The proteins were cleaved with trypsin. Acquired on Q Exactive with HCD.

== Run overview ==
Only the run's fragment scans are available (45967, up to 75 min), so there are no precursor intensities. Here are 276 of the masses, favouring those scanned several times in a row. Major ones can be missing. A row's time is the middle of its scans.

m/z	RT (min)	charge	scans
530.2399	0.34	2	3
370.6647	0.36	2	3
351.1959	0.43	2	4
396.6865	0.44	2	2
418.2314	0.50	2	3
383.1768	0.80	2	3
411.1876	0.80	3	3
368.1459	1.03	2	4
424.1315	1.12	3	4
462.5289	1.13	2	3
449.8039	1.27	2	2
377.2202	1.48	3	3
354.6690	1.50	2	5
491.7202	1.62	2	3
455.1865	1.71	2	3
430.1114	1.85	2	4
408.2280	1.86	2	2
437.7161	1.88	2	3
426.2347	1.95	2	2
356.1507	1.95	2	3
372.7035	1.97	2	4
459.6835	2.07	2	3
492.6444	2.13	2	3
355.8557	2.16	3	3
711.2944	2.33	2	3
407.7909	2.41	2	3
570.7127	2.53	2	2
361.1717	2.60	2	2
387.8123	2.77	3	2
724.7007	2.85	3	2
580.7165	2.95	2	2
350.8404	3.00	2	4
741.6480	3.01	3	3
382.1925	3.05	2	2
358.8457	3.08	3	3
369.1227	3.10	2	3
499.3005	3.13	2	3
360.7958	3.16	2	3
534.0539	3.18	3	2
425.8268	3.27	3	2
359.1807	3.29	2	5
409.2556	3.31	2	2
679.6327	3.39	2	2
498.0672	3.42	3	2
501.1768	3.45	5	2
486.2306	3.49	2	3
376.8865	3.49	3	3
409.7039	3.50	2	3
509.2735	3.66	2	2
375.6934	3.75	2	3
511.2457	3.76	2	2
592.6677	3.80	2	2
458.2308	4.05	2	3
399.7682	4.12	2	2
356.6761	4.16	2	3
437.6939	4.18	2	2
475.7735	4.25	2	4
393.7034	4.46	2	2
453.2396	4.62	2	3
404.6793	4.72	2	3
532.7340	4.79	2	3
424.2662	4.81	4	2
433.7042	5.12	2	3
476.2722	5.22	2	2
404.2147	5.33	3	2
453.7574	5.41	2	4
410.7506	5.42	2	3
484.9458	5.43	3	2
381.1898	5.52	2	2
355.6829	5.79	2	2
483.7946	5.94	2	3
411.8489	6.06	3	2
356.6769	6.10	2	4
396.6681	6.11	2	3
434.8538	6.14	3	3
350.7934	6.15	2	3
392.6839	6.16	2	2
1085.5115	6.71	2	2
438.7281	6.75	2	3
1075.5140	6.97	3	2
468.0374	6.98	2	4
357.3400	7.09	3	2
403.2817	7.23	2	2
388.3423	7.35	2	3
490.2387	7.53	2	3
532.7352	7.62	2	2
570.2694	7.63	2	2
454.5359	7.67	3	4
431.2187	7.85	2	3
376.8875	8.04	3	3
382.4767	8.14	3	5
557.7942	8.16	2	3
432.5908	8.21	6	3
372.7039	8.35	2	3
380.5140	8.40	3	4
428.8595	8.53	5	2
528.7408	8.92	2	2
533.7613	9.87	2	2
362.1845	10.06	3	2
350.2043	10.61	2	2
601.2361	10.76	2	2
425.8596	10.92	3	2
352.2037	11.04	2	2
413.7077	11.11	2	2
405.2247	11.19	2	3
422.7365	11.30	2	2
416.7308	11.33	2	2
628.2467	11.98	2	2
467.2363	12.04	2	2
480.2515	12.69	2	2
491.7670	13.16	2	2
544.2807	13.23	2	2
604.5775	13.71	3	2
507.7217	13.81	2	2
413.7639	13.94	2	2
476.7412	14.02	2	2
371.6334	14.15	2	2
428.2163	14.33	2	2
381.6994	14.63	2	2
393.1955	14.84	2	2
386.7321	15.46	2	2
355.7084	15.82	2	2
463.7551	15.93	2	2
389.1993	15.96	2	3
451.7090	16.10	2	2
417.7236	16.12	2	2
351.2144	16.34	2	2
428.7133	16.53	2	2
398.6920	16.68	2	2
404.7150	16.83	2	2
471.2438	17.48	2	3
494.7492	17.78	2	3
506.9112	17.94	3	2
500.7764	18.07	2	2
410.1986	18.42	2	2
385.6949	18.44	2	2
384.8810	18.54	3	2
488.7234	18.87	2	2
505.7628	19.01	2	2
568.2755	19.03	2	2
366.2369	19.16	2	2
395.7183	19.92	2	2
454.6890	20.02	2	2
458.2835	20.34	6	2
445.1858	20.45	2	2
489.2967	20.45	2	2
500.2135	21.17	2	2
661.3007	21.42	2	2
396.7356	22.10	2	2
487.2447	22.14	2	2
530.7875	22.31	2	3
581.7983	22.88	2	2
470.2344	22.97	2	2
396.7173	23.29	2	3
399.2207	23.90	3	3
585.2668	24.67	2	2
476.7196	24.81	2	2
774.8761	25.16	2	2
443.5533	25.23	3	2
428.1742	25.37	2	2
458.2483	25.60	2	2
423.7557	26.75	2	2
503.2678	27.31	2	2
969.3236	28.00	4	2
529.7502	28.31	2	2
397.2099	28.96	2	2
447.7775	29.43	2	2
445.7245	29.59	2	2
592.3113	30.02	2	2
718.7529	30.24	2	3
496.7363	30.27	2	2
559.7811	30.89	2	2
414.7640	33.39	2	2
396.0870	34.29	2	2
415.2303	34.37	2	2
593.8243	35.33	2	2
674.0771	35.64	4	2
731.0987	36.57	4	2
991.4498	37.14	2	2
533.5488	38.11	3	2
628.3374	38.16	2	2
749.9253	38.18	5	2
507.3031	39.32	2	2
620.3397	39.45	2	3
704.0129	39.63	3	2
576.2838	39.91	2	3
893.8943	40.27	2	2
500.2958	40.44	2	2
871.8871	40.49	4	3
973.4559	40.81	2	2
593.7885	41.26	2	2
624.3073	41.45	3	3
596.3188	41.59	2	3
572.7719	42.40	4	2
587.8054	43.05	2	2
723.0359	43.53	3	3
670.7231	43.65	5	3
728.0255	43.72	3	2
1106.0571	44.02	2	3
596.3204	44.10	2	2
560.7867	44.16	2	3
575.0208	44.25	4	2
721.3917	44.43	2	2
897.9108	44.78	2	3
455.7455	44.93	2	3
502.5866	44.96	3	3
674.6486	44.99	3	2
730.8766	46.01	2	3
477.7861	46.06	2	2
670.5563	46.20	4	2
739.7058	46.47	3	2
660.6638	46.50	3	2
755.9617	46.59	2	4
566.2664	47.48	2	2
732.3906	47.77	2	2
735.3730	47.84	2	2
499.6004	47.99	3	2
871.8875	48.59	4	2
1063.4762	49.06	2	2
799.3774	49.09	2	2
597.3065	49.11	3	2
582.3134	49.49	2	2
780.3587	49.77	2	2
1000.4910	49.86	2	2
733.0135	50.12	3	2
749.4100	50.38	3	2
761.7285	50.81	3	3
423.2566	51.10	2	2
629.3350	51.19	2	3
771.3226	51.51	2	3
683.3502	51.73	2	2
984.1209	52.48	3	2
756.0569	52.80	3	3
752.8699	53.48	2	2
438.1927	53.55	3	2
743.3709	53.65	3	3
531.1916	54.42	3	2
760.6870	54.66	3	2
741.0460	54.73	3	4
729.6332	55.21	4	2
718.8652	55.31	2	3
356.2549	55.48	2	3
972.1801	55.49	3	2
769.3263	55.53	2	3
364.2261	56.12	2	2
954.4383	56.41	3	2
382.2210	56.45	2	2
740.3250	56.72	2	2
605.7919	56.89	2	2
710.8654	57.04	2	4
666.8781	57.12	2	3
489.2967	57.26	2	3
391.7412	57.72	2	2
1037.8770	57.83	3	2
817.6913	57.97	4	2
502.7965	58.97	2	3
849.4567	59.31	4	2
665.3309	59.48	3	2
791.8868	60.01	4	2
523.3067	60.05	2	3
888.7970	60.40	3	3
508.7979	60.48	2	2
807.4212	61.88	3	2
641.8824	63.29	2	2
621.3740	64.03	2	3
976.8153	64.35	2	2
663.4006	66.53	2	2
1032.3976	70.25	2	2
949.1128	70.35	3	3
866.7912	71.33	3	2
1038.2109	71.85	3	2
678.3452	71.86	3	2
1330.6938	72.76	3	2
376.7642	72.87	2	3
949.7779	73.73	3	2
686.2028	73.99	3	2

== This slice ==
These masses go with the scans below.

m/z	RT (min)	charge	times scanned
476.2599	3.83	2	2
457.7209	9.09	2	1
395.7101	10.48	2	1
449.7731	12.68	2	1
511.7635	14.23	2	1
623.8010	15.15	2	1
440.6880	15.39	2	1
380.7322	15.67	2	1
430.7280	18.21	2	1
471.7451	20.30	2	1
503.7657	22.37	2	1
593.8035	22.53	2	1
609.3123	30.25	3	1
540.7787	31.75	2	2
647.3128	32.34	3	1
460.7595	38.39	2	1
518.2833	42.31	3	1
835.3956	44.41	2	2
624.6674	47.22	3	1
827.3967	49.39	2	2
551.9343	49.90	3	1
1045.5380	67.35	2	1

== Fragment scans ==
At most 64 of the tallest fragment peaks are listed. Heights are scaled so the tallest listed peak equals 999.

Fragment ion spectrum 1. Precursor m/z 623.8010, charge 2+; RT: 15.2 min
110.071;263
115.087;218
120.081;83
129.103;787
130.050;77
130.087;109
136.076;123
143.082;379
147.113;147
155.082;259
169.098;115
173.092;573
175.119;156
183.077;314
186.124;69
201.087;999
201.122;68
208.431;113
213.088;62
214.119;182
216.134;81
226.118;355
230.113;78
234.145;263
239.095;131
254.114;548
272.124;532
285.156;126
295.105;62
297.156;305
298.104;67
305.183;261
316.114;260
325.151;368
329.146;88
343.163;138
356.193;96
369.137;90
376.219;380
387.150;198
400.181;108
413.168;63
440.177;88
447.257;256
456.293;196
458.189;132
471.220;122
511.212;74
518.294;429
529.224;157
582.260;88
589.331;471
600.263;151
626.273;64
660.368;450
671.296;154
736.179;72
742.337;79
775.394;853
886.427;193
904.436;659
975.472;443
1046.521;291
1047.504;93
Interpreted peaks:
| m/z | ion |
|---|---|
| 147.113 | y1 |
| 234.145 | y2 |
| 305.183 | y3 |
| 376.219 | y4 |
| 447.257 | y5 |
| 518.294 | y6 |
| 589.331 | y7 |
| 660.368 | y8 |
| 775.394 | y9 |
| 904.436 | y10 |
| 975.472 | y11 |
| 1046.521 | y12 |
| 201.087 | b2 |
| 272.124 | b3 |
| 343.163 | b4 |
| 129.103 | y1-H2O |
| 130.087 | y1-NH3 |
| 216.134 | y2-H2O |
| 886.427 | y10-H2O |
| 183.077 | b2-H2O |
| 254.114 | b3-H2O |
| 325.151 | b4-H2O |
| 173.092 | a2 |
| 115.087 | internal-AA-CO |
| 143.082 | internal-AA |
| 214.119 | internal-AAA |
| 230.113 | internal-AAS |
| 285.156 | internal-AAAA |
| 298.104 | internal-AED-H2O |
| 316.114 | internal-AED |
| 329.146 | internal-DAAA |
| 387.150 | internal-AAED |
Leading candidate: EAAAEDAAAAAASK
Match confidence: near certain, 99%

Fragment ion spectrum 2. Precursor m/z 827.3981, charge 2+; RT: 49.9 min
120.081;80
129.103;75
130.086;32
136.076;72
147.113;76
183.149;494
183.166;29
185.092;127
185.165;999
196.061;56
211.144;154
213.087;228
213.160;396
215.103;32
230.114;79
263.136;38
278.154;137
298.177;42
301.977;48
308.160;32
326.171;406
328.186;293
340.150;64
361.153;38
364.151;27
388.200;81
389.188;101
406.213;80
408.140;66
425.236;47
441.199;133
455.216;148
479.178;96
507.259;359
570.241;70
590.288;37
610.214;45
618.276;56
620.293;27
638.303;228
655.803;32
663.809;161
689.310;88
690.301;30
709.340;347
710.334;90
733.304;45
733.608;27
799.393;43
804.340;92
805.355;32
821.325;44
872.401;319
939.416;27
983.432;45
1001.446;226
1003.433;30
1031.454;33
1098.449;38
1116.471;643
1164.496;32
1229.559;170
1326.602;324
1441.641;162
Interpreted peaks:
| m/z | ion |
|---|---|
| 147.113 | y1 |
| 278.154 | y2 |
| 406.213 | y3 |
| 507.259 | y4 |
| 638.303 | y5 |
| 709.340 | y6 |
| 872.401 | y7 |
| 1001.446 | y8 |
| 1116.471 | y9 |
| 1229.559 | y10 |
| 1326.602 | y11 |
| 663.809 | y11++ |
| 1441.641 | y12 |
| 213.160 | b2 |
| 328.186 | b3 |
| 425.236 | b4 |
| 129.103 | y1-H2O |
| 130.086 | y1-NH3 |
| 388.200 | y3-H2O |
| 389.188 | y3-NH3 |
| 620.293 | y5-H2O |
| 983.432 | y8-H2O |
| 1098.449 | y9-H2O |
| 185.165 | a2 |
| 183.149 | internal-PI-CO |
| 185.092 | internal-DP-CO |
| 211.144 | internal-PI |
| 213.087 | internal-DP |
| 215.103 | internal-VD |
| 230.114 | internal-TQ |
| 326.171 | internal-DPI |
| 361.153 | internal-MTQ |
| 364.151 | internal-EYA |
| 408.140 | internal-DEY |
| 441.199 | internal-DPID |
| 455.216 | internal-PIDE |
| 479.178 | internal-DEYA |
| 618.276 | internal-PIDEY |
| 689.310 | internal-PIDEYA |
| 136.076 | Y immonium |
Leading candidate: LVDPIDEYAMTQMK
Match confidence: near certain, 99%

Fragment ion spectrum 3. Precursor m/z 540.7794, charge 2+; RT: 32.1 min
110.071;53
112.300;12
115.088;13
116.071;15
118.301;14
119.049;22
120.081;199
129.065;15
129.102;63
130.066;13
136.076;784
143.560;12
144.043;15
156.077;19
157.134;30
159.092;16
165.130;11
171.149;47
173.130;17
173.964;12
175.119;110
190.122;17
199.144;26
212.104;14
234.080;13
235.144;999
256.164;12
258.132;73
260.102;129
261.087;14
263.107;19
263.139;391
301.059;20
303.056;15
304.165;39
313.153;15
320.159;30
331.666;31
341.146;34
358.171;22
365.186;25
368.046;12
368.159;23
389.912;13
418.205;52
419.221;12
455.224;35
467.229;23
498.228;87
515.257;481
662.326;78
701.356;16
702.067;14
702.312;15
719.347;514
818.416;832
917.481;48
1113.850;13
Interpreted peaks:
| m/z | ion |
|---|---|
| 175.119 | y1 |
| 304.165 | y2 |
| 418.205 | y4 |
| 515.257 | y5 |
| 258.132 | y5++ |
| 662.326 | y6 |
| 331.666 | y6++ |
| 719.347 | y7 |
| 818.416 | y8 |
| 917.481 | y9 |
| 263.139 | b2 |
| 498.228 | y5-NH3 |
| 235.144 | a2 |
| 171.149 | internal-VV-CO |
| 199.144 | internal-VV |
| 212.104 | internal-PGG |
| 256.164 | internal-VVG |
| 341.146 | internal-PGGE |
| 120.081 | F immonium |
| 136.076 | Y immonium |
Leading candidate: YVVGFPGGER
Match confidence: near certain, 99%

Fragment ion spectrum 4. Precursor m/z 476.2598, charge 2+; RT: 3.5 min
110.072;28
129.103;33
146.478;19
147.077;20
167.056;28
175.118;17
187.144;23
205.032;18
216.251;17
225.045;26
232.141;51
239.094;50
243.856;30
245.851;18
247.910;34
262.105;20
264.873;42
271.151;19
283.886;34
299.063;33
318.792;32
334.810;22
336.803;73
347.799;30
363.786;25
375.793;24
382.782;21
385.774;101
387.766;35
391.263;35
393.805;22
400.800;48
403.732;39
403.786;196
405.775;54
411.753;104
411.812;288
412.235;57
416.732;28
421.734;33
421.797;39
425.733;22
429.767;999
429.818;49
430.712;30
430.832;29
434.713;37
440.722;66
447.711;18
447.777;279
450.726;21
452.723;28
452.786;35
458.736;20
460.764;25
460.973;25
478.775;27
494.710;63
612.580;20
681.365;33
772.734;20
Interpreted peaks: no ion series assigned
Leading candidate: no confident match

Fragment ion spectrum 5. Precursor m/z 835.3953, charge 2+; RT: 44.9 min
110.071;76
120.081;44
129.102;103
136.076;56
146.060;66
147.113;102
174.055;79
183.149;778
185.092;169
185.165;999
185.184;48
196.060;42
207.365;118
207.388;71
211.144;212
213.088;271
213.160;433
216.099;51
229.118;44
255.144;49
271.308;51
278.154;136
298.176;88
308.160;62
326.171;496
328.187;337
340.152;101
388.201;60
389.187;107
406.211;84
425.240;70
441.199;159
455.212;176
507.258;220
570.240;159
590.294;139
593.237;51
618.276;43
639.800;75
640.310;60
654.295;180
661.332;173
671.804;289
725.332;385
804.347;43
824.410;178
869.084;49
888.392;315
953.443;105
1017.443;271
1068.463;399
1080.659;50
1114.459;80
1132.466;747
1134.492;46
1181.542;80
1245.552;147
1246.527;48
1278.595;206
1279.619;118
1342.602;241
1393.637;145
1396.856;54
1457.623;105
Against scan 2, this peptide measures about 15.99 Da heavier. The peaks in common include that scan's b2, b3, b4, y1, y2, y3 and y4. Shifted by that mass: that scan's y5 to 654.295, y6 to 725.332, y7 to 888.392, y8 to 1017.443, y9 to 1132.466.
Interpreted peaks:
| m/z | ion |
|---|---|
| 147.113 | y1 |
| 278.154 | y2 |
| 406.211 | y3 |
| 507.258 | y4 |
| 654.295 | y5 |
| 725.332 | y6 |
| 888.392 | y7 |
| 1017.443 | y8 |
| 1132.466 | y9 |
| 1245.552 | y10 |
| 1342.602 | y11 |
| 671.804 | y11++ |
| 1457.623 | y12 |
| 213.160 | b2 |
| 328.187 | b3 |
| 425.240 | b4 |
| 129.102 | y1-H2O |
| 388.201 | y3-H2O |
| 389.187 | y3-NH3 |
| 590.294 | y5-CH4SO |
| 661.332 | y6-CH4SO |
| 953.443 | y8-CH4SO |
| 1068.463 | y9-CH4SO |
| 1114.459 | y9-H2O |
| 1393.637 | y12-CH4SO |
| 185.165 | a2 |
| 183.149 | internal-PI-CO |
| 185.092 | internal-DP-CO |
| 211.144 | internal-PI |
| 213.088 | internal-DP |
| 229.118 | internal-ID |
| 326.171 | internal-DPI |
| 441.199 | internal-DPID |
| 455.212 | internal-PIDE |
| 618.276 | internal-PIDEY |
| 136.076 | Y immonium |
Leading candidate: LVDPIDEYAM[+15.9949]TQMK
Match confidence: near certain, 99%

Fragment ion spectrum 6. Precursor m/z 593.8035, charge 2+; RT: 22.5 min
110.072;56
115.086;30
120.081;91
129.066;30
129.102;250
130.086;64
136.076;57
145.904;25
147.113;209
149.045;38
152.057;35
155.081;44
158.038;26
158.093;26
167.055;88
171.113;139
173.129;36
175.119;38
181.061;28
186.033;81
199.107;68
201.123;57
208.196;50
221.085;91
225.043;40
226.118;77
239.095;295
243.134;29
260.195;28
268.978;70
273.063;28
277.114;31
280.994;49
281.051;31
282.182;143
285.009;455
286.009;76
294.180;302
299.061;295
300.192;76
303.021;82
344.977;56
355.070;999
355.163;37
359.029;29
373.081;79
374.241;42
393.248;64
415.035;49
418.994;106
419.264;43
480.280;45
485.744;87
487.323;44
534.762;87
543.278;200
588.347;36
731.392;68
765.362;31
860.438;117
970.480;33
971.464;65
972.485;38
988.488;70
Interpreted peaks:
| m/z | ion |
|---|---|
| 147.113 | y1 |
| 260.195 | y2 |
| 374.241 | y3 |
| 487.323 | y4 |
| 731.392 | y6 |
| 860.438 | y7 |
| 988.488 | y8 |
| 543.278 | y9++ |
| 199.107 | b2 |
| 129.102 | y1-H2O |
| 130.086 | y1-NH3 |
| 970.480 | y8-H2O |
| 971.464 | y8-NH3 |
| 485.744 | y8-H2O++ |
| 534.762 | y9-NH3++ |
| 171.113 | a2 |
| 355.163 | internal-PQE |
Leading candidate: TPQEDELNIK
Match confidence: near certain, 99%

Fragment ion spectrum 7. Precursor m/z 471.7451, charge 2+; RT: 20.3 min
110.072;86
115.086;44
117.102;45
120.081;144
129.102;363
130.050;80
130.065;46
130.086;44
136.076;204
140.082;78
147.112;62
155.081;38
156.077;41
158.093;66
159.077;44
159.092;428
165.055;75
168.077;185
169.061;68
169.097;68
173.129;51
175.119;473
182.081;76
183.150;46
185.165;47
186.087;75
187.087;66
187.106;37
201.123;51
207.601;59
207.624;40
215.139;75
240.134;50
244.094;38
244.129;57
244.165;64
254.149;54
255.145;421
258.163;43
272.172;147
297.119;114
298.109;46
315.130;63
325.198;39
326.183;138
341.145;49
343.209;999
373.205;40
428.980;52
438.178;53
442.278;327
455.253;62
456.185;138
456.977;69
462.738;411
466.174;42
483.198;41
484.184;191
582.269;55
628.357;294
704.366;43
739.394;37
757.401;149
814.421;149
Interpreted peaks:
| m/z | ion |
|---|---|
| 175.119 | y1 |
| 343.209 | y3 |
| 442.278 | y4 |
| 628.357 | y5 |
| 757.401 | y6 |
| 814.421 | y7 |
| 186.087 | b2 |
| 315.130 | b3 |
| 325.198 | y3-H2O |
| 326.183 | y3-NH3 |
| 739.394 | y6-H2O |
| 168.077 | b2-H2O |
| 169.061 | b2-NH3 |
| 297.119 | b3-H2O |
| 483.198 | b4-H2O |
| 484.184 | b4-NH3 |
| 582.269 | b5-H2O |
| 158.093 | a2 |
| 462.738 | parent-H2O++ |
| 169.097 | internal-PA |
| 159.092 | W immonium |
Leading candidate: QGEWVPAR
Match confidence: near certain, 99%

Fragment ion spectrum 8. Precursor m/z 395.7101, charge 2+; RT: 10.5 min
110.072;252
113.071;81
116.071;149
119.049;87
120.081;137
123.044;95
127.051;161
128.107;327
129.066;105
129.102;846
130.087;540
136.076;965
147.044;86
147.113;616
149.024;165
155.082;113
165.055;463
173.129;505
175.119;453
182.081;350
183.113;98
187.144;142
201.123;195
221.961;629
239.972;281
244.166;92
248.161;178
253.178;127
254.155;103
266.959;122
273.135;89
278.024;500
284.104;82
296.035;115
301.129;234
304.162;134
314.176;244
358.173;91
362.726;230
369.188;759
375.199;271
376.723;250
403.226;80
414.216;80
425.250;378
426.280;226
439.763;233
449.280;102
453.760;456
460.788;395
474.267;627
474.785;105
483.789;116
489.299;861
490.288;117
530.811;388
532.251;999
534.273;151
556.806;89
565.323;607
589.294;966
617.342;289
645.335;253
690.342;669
Interpreted peaks:
| m/z | ion |
|---|---|
| 175.119 | y1 |
| 304.162 | y2 |
| 375.199 | y3 |
| 474.267 | y4 |
| 589.294 | y5 |
| 690.342 | y6 |
| 201.123 | b2 |
| 358.173 | y3-NH3 |
| 183.113 | b2-H2O |
| 173.129 | a2 |
Leading candidate: VTDVAER at M+1
Match confidence: near certain, 99%

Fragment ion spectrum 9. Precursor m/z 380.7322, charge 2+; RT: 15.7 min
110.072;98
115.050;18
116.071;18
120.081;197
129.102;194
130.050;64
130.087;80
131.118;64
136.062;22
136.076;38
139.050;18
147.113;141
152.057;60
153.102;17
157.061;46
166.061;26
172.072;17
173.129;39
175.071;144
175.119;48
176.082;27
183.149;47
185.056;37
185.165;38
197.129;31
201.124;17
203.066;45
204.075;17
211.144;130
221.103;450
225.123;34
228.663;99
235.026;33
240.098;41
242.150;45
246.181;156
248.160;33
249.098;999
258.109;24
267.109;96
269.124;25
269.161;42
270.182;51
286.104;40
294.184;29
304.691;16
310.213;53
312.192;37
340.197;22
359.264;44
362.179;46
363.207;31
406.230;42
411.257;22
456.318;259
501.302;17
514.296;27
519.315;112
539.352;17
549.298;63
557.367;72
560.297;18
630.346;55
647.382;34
Interpreted peaks:
| m/z | ion |
|---|---|
| 147.113 | y1 |
| 248.160 | y2 |
| 406.230 | y4 |
| 519.315 | y5 |
| 242.150 | b2 |
| 129.102 | y1-H2O |
| 130.087 | y1-NH3 |
| 501.302 | y5-H2O |
| 630.346 | y6-NH3 |
| 225.123 | b2-NH3 |
Leading candidate: LQLGTTK
Match confidence: very likely, 90%

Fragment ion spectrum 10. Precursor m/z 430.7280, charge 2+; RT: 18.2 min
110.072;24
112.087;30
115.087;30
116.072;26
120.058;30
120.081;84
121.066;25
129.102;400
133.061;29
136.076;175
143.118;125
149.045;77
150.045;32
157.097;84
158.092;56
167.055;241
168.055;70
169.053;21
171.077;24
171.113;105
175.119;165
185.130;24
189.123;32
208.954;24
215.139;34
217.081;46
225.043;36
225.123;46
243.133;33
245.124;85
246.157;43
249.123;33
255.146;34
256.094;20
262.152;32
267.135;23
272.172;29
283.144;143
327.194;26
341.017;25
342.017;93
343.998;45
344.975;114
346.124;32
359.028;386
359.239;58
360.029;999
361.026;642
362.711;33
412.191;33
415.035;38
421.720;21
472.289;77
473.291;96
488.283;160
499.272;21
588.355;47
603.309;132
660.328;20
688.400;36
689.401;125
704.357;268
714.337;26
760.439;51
Interpreted peaks:
| m/z | ion |
|---|---|
| 175.119 | y1 |
| 246.157 | y2 |
| 359.239 | y3 |
| 488.283 | y4 |
| 603.309 | y5 |
| 704.357 | y6 |
| 157.097 | b2 |
| 158.092 | y1-NH3 |
| 129.102 | a2 |
| 421.720 | parent-H2O++ |
| 346.124 | internal-TDE |
| 112.087 | R-NH3 immonium |
Leading candidate: GVTDEIAR
Match confidence: very likely, 95%

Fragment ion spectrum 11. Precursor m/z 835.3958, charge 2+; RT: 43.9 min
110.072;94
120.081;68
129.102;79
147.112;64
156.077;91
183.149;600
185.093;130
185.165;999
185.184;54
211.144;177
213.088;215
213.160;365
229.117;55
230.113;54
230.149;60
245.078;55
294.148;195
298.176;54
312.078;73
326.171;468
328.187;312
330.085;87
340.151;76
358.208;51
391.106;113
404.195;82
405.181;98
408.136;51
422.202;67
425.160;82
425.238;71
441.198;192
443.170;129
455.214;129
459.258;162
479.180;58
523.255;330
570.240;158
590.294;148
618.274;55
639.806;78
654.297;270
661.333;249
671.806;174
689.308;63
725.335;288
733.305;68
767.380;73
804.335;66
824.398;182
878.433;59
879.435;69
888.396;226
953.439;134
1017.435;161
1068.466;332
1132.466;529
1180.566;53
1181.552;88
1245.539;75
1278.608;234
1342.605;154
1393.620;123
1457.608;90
Same precursor as scan 5. A modification may sit on another residue here, which would move the fragments between the two sites. Shared peaks include that scan's y6, y7, y8, y9, y10, y11, y11++ and y12.
Interpreted peaks:
| m/z | ion |
|---|---|
| 147.112 | y1 |
| 294.148 | y2 |
| 422.202 | y3 |
| 523.255 | y4 |
| 654.297 | y5 |
| 725.335 | y6 |
| 888.396 | y7 |
| 1017.435 | y8 |
| 1132.466 | y9 |
| 1245.539 | y10 |
| 1342.605 | y11 |
| 671.806 | y11++ |
| 1457.608 | y12 |
| 213.160 | b2 |
| 328.187 | b3 |
| 425.238 | b4 |
| 129.102 | y1-H2O |
| 230.149 | y2-CH4SO |
| 358.208 | y3-CH4SO |
| 404.195 | y3-H2O |
| 405.181 | y3-NH3 |
| 459.258 | y4-CH4SO |
| 590.294 | y5-CH4SO |
| 661.333 | y6-CH4SO |
| 824.398 | y7-CH4SO |
| 953.439 | y8-CH4SO |
| 1068.466 | y9-CH4SO |
| 1181.552 | y10-CH4SO |
| 1278.608 | y11-CH4SO |
| 639.806 | y11-CH4SO++ |
| 185.165 | a2 |
| 183.149 | internal-PI-CO |
| 185.093 | internal-DP-CO |
| 211.144 | internal-PI |
| 213.088 | internal-DP |
| 229.117 | internal-ID |
| 230.113 | internal-TQ |
| 245.078 | internal-DE |
| 326.171 | internal-DPI |
| 441.198 | internal-DPID |
| 455.214 | internal-PIDE |
| 479.180 | internal-DEYA |
| 618.274 | internal-PIDEY |
Leading candidate: LVDPIDEYAMTQM[+15.9949]K
Match confidence: near certain, 99%

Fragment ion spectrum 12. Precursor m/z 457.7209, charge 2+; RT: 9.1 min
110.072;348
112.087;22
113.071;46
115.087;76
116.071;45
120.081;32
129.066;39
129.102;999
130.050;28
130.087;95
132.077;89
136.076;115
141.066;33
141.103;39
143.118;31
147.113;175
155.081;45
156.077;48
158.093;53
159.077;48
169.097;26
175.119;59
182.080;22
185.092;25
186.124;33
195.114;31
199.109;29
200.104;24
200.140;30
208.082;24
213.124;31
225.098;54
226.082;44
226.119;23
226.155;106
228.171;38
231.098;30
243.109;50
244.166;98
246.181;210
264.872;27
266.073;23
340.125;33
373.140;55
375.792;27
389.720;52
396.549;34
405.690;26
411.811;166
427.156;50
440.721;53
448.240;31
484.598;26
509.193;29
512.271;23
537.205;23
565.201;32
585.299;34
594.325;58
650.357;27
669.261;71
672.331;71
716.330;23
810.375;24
Interpreted peaks:
| m/z | ion |
|---|---|
| 147.113 | y1 |
| 246.181 | y2 |
| 448.240 | y4 |
| 585.299 | y5 |
| 672.331 | y6 |
| 243.109 | b2 |
| 669.261 | b6 |
| 129.102 | y1-H2O |
| 130.087 | y1-NH3 |
| 228.171 | y2-H2O |
| 225.098 | b2-H2O |
| 226.082 | b2-NH3 |
| 537.205 | b5-NH3 |
| 340.125 | internal-HSD |
| 427.156 | internal-SHSD |
| 110.072 | H immonium |
Leading candidate: NQSHSDVK
Match confidence: near certain, 99%

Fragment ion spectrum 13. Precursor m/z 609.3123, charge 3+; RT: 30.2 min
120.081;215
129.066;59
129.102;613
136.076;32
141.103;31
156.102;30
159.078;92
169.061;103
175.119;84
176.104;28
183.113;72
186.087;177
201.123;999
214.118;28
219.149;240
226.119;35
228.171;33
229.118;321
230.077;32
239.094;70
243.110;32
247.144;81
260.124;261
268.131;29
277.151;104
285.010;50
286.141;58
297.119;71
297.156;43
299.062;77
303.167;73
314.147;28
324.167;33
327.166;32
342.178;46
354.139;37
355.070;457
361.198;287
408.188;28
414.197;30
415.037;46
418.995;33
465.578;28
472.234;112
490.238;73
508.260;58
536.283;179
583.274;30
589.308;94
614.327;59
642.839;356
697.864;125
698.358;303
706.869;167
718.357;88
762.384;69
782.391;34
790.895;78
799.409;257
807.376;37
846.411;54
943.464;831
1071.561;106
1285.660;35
Interpreted peaks:
| m/z | ion |
|---|---|
| 175.119 | y1 |
| 361.198 | y2 |
| 490.238 | y3 |
| 589.308 | y4 |
| 718.357 | y5 |
| 846.411 | y6 |
| 943.464 | y7 |
| 472.234 | y7++ |
| 1071.561 | y8 |
| 536.283 | y8++ |
| 614.327 | y10++ |
| 642.839 | y11++ |
| 706.869 | y12++ |
| 799.409 | y14++ |
| 229.118 | b2 |
| 286.141 | b3 |
| 414.197 | b4 |
| 697.864 | y12-H2O++ |
| 698.358 | y12-NH3++ |
| 762.384 | y13-NH3++ |
| 790.895 | y14-NH3++ |
| 268.131 | b3-H2O |
| 201.123 | a2 |
| 186.087 | internal-GQ |
| 214.118 | internal-GGV |
| 226.119 | internal-PQ |
| 228.171 | internal-VK |
| 243.110 | internal-QGG |
| 314.147 | internal-GQQ |
| 342.178 | internal-QGGV |
| 583.274 | internal-PQEVE |
Leading candidate: DLGQQGGVKPQEVEWR
Match confidence: near certain, 99%

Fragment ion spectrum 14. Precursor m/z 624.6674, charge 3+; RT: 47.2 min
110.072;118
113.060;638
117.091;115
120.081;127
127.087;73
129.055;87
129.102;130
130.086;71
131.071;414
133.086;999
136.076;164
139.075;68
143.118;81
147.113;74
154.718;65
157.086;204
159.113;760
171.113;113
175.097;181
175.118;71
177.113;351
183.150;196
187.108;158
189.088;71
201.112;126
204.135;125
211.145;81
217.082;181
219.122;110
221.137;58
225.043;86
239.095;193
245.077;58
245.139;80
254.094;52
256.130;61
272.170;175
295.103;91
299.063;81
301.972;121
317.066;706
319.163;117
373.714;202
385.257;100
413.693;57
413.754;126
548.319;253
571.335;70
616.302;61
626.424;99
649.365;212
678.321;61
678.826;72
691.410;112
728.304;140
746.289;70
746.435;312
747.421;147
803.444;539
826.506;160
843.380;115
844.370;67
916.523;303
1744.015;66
Interpreted peaks:
| m/z | ion |
|---|---|
| 175.118 | y1 |
| 272.170 | y2 |
| 385.257 | y3 |
| 548.319 | y4 |
| 649.365 | y5 |
| 373.714 | y6++ |
| 803.444 | y7 |
| 916.523 | y8 |
| 171.113 | b2 |
| 843.380 | b8 |
| 728.304 | b7-H2O |
| 143.118 | a2 |
| 256.130 | internal-GPT |
| 136.076 | Y immonium |
Leading candidate: VATTDEEPILGPTYLPR
Match confidence: near certain, 99%

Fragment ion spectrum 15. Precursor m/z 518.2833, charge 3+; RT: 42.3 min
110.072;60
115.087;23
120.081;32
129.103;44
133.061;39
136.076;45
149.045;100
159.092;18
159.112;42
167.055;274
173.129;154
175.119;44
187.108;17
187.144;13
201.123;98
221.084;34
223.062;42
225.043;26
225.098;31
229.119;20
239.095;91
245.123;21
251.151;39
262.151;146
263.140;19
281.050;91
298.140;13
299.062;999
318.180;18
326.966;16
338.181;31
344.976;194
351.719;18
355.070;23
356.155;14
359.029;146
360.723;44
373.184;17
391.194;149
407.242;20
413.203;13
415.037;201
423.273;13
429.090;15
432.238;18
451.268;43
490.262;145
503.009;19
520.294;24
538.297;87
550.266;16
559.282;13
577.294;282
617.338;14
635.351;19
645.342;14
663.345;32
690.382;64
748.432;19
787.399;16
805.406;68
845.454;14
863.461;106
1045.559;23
Interpreted peaks:
| m/z | ion |
|---|---|
| 175.119 | y1 |
| 262.151 | y2 |
| 391.194 | y3 |
| 490.262 | y4 |
| 577.294 | y5 |
| 690.382 | y6 |
| 805.406 | y7 |
| 201.123 | b2 |
| 451.268 | b4 |
| 538.297 | b5 |
| 635.351 | b6 |
| 318.180 | b6++ |
| 748.432 | b7 |
| 863.461 | b8 |
| 432.238 | b8++ |
| 245.123 | y2-NH3 |
| 373.184 | y3-H2O |
| 559.282 | y5-H2O |
| 787.399 | y7-H2O |
| 617.338 | b6-H2O |
| 845.454 | b8-H2O |
| 1045.559 | b10-H2O |
| 173.129 | a2 |
| 423.273 | a4 |
| 338.181 | internal-LHS |
| 413.203 | internal-SPID |
| 110.072 | H immonium |
Leading candidate: SLLHSPIDLSVESR
Match confidence: near certain, 99%

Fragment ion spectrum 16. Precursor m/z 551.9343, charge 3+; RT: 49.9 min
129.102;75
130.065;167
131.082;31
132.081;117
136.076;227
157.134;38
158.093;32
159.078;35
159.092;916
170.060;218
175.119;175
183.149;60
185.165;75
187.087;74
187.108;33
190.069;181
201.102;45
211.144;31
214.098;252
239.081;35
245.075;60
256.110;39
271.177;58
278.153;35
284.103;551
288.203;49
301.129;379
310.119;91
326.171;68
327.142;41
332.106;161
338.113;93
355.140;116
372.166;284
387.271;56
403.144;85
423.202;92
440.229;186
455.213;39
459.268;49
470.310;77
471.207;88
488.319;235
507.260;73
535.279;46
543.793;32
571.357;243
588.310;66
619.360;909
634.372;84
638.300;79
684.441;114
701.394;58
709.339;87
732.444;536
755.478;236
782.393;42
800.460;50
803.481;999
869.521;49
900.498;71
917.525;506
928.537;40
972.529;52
The same neutral mass as scan 2, in a different charge state and at about the same time. The peaks in common include that scan's y2, y4, y5 and y6.
Interpreted peaks:
| m/z | ion |
|---|---|
| 278.153 | y2 |
| 507.260 | y4 |
| 638.300 | y5 |
| 709.339 | y6 |
| 782.393 | b7 |
| 129.102 | y1-H2O |
| 185.165 | a2 |
| 136.076 | Y immonium |
Leading candidate: LVDPIDEYAMTQMK
Match confidence: likely, 70%

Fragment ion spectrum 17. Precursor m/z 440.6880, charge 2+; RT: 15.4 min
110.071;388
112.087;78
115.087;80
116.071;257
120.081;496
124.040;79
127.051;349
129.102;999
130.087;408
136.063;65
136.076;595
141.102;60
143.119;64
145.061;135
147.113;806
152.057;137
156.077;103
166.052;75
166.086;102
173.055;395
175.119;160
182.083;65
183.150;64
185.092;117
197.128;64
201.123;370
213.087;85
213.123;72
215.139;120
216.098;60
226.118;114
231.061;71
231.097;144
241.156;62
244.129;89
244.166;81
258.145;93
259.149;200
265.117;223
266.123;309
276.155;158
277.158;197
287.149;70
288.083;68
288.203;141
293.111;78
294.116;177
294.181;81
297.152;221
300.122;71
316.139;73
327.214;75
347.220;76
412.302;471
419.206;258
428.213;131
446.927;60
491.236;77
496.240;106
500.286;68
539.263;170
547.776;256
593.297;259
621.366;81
Interpreted peaks: no ion series assigned
Leading candidate: unidentified

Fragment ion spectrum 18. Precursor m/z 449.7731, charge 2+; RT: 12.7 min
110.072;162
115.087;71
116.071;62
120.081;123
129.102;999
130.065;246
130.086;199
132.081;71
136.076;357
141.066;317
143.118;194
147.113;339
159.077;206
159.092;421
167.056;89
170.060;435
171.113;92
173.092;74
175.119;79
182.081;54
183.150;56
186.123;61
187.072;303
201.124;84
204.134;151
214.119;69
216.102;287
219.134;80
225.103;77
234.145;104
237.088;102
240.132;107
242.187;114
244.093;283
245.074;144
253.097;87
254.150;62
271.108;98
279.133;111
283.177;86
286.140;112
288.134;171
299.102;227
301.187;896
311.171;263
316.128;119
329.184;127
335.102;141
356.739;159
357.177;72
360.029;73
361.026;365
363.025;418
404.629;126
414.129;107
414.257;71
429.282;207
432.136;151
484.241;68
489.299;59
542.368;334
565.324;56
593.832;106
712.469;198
Interpreted peaks:
| m/z | ion |
|---|---|
| 147.113 | y1 |
| 204.134 | y2 |
| 301.187 | y3 |
| 429.282 | y4 |
| 542.368 | y5 |
| 712.469 | y7 |
| 356.739 | y7++ |
| 414.257 | y8++ |
| 187.072 | b2 |
| 244.093 | b3 |
| 357.177 | b4 |
| 129.102 | y1-H2O |
| 130.086 | y1-NH3 |
| 186.123 | y2-H2O |
| 283.177 | y3-H2O |
| 159.077 | a2 |
| 329.184 | a4 |
| 286.140 | internal-DGL |
Leading candidate: ADGLLKPGK
Match confidence: near certain, 99%

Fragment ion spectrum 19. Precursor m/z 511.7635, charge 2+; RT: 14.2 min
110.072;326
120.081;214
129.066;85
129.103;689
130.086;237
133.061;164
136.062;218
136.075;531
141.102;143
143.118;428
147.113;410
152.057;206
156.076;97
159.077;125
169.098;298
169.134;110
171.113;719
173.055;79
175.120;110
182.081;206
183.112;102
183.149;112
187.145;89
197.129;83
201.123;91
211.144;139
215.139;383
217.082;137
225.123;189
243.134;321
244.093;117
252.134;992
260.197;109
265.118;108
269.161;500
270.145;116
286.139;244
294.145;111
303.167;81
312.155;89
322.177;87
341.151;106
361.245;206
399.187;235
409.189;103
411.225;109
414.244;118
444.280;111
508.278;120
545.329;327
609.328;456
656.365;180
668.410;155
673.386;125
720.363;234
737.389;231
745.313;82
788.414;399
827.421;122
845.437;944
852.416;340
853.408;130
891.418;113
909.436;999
Interpreted peaks:
| m/z | ion |
|---|---|
| 147.113 | y1 |
| 260.197 | y2 |
| 361.245 | y3 |
| 508.278 | y4 |
| 609.328 | y5 |
| 737.389 | y6 |
| 852.416 | y7 |
| 909.436 | y8 |
| 171.113 | b2 |
| 286.139 | b3 |
| 129.103 | y1-H2O |
| 130.086 | y1-NH3 |
| 444.280 | y4-CH4SO |
| 545.329 | y5-CH4SO |
| 673.386 | y6-CH4SO |
| 720.363 | y6-NH3 |
| 788.414 | y7-CH4SO |
| 845.437 | y8-CH4SO |
| 891.418 | y8-H2O |
| 745.313 | b7-H2O |
| 143.118 | a2 |
Leading candidate: LGDQTM[+15.9949]TLK
Match confidence: near certain, 99%

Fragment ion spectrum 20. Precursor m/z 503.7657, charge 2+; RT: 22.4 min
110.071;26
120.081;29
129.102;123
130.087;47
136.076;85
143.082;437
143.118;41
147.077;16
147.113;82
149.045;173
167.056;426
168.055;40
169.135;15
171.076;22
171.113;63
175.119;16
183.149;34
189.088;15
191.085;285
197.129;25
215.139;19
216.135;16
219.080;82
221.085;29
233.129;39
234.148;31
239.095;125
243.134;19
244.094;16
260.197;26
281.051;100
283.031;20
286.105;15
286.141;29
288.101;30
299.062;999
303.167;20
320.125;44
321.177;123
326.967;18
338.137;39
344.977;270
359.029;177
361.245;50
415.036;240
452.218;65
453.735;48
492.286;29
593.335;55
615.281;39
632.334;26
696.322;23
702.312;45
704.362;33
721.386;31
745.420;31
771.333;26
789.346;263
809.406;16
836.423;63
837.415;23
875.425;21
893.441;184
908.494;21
Relative to scan 19, the neutral mass is about 16.00 Da lighter. Recurring here: scan 19's b2, b3, y1, y2 and y3. Shifted by that mass: that scan's y4 to 492.286, y5 to 593.335, y6 to 721.386, y7 to 836.423, y8 to 893.441.
Interpreted peaks:
| m/z | ion |
|---|---|
| 147.113 | y1 |
| 260.197 | y2 |
| 361.245 | y3 |
| 492.286 | y4 |
| 593.335 | y5 |
| 721.386 | y6 |
| 836.423 | y7 |
| 893.441 | y8 |
| 171.113 | b2 |
| 286.141 | b3 |
| 129.102 | y1-H2O |
| 130.087 | y1-NH3 |
| 704.362 | y6-NH3 |
| 875.425 | y8-H2O |
| 143.118 | a2 |
Leading candidate: LGDQTMTLK
Match confidence: very likely, 90%

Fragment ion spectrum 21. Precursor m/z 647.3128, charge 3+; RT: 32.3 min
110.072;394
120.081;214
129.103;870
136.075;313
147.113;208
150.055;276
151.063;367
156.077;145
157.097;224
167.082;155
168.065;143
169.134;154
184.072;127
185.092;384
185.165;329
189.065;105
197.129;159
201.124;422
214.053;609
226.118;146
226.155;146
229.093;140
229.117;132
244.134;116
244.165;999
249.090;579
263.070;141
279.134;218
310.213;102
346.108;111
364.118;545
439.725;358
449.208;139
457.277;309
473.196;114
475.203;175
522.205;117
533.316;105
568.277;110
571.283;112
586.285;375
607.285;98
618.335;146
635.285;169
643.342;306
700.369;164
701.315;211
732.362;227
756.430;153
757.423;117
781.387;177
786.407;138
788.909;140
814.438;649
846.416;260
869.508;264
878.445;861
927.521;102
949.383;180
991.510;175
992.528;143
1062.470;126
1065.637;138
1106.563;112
Interpreted peaks:
| m/z | ion |
|---|---|
| 147.113 | y1 |
| 244.165 | y2 |
| 618.335 | y5 |
| 781.387 | y6 |
| 878.445 | y7 |
| 439.725 | y7++ |
| 991.510 | y8 |
| 1106.563 | y9 |
| 732.362 | y13++ |
| 788.909 | y14++ |
| 846.416 | y15++ |
| 249.090 | b2 |
| 364.118 | b3 |
| 949.383 | b9 |
| 475.203 | b9++ |
| 1062.470 | b10 |
| 129.103 | y1-H2O |
| 226.155 | y2-H2O |
| 700.369 | y13-CH4SO++ |
| 185.092 | b2-CH4SO |
| 346.108 | b3-H2O |
| 522.205 | internal-PYM[+15.9949]N |
| 635.285 | internal-PYM[+15.9949]NL |
| 136.075 | Y immonium |
Leading candidate: TM[+15.9949]DIGGDKDLPYM[+15.9949]NLPK
Match confidence: near certain, 99%
Probable co-eluting peptide: NNPVLIGEPGVGK/2 at m/z 647.36, with b2 229.093, y5 457.277, y7 643.342, y8 756.430, y9 869.508, y11 1065.637

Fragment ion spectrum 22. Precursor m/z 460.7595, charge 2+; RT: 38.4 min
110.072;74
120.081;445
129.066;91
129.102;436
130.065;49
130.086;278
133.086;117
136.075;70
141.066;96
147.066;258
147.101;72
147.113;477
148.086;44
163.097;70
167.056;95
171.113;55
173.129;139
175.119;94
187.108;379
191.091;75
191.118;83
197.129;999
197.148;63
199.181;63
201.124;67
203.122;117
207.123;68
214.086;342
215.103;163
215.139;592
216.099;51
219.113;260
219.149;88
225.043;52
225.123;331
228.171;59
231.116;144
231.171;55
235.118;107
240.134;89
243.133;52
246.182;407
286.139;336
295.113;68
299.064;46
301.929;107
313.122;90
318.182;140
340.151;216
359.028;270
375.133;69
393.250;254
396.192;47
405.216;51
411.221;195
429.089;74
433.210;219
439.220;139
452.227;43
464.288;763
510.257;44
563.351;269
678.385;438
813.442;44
Interpreted peaks:
| m/z | ion |
|---|---|
| 147.113 | y1 |
| 246.182 | y2 |
| 393.250 | y3 |
| 464.288 | y4 |
| 563.351 | y5 |
| 678.385 | y6 |
| 243.133 | b2 |
| 129.102 | y1-H2O |
| 130.086 | y1-NH3 |
| 228.171 | y2-H2O |
| 225.123 | b2-H2O |
| 340.151 | b3-H2O |
| 439.220 | b4-H2O |
| 510.257 | b5-H2O |
| 215.139 | a2 |
| 171.113 | internal-VA |
| 187.108 | internal-DV-CO |
| 191.118 | internal-AF-CO |
| 215.103 | internal-DV |
| 219.113 | internal-AF |
| 286.139 | internal-DVA |
| 318.182 | internal-VAF |
| 433.210 | internal-DVAF |
| 120.081 | F immonium |
Leading candidate: ELDVAFVK
Match confidence: near certain, 99%

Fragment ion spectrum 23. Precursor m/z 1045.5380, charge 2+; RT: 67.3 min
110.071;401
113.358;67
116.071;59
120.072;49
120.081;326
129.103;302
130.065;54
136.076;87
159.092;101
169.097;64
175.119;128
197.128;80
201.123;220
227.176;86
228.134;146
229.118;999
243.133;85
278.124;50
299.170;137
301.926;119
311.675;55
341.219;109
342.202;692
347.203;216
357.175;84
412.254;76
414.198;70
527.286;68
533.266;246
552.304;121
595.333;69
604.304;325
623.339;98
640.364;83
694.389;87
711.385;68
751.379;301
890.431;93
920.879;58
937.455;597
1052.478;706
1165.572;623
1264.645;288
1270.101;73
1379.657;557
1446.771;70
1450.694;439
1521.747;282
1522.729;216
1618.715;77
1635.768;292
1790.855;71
Interpreted peaks:
| m/z | ion |
|---|---|
| 175.119 | y1 |
| 347.203 | y3 |
| 533.266 | y5 |
| 604.304 | y6 |
| 751.379 | y7 |
| 937.455 | y8 |
| 1052.478 | y9 |
| 1165.572 | y10 |
| 1264.645 | y11 |
| 1379.657 | y12 |
| 1450.694 | y13 |
| 1521.747 | y14 |
| 1635.768 | y15 |
| 229.118 | b2 |
| 342.202 | b3 |
| 640.364 | b6 |
| 552.304 | b5-NH3 |
| 623.339 | b6-NH3 |
| 201.123 | a2 |
| 227.176 | internal-IL |
| 228.134 | internal-LN |
| 243.133 | internal-EI |
| 299.170 | internal-LNA |
| 341.219 | internal-ILN |
| 357.175 | internal-AADV |
| 412.254 | internal-ILNA |
| 120.081 | F immonium |
| 159.092 | W immonium |
Leading candidate: VEILNAADVIDWFAGEATR
Match confidence: near certain, 99%

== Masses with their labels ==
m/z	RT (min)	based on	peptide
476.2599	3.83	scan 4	unlabelled
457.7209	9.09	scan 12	NQSHSDVK
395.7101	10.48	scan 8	VTDVAER at M+1
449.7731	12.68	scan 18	ADGLLKPGK
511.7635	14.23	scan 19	LGDQTM[+15.9949]TLK
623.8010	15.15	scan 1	EAAAEDAAAAAASK
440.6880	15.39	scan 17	unlabelled
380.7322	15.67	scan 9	LQLGTTK
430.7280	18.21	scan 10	GVTDEIAR
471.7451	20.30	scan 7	QGEWVPAR
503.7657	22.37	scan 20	LGDQTMTLK
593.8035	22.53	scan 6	TPQEDELNIK
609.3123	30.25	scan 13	DLGQQGGVKPQEVEWR
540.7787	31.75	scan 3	YVVGFPGGER
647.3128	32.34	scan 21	TM[+15.9949]DIGGDKDLPYM[+15.9949]NLPK
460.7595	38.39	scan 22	ELDVAFVK
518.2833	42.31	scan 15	SLLHSPIDLSVESR
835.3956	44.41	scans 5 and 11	LVDPIDEYAMTQM[+15.9949]K
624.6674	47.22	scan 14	VATTDEEPILGPTYLPR
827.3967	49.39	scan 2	LVDPIDEYAMTQMK
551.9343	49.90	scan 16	LVDPIDEYAMTQMK (uncertain)
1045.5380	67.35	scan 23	VEILNAADVIDWFAGEATR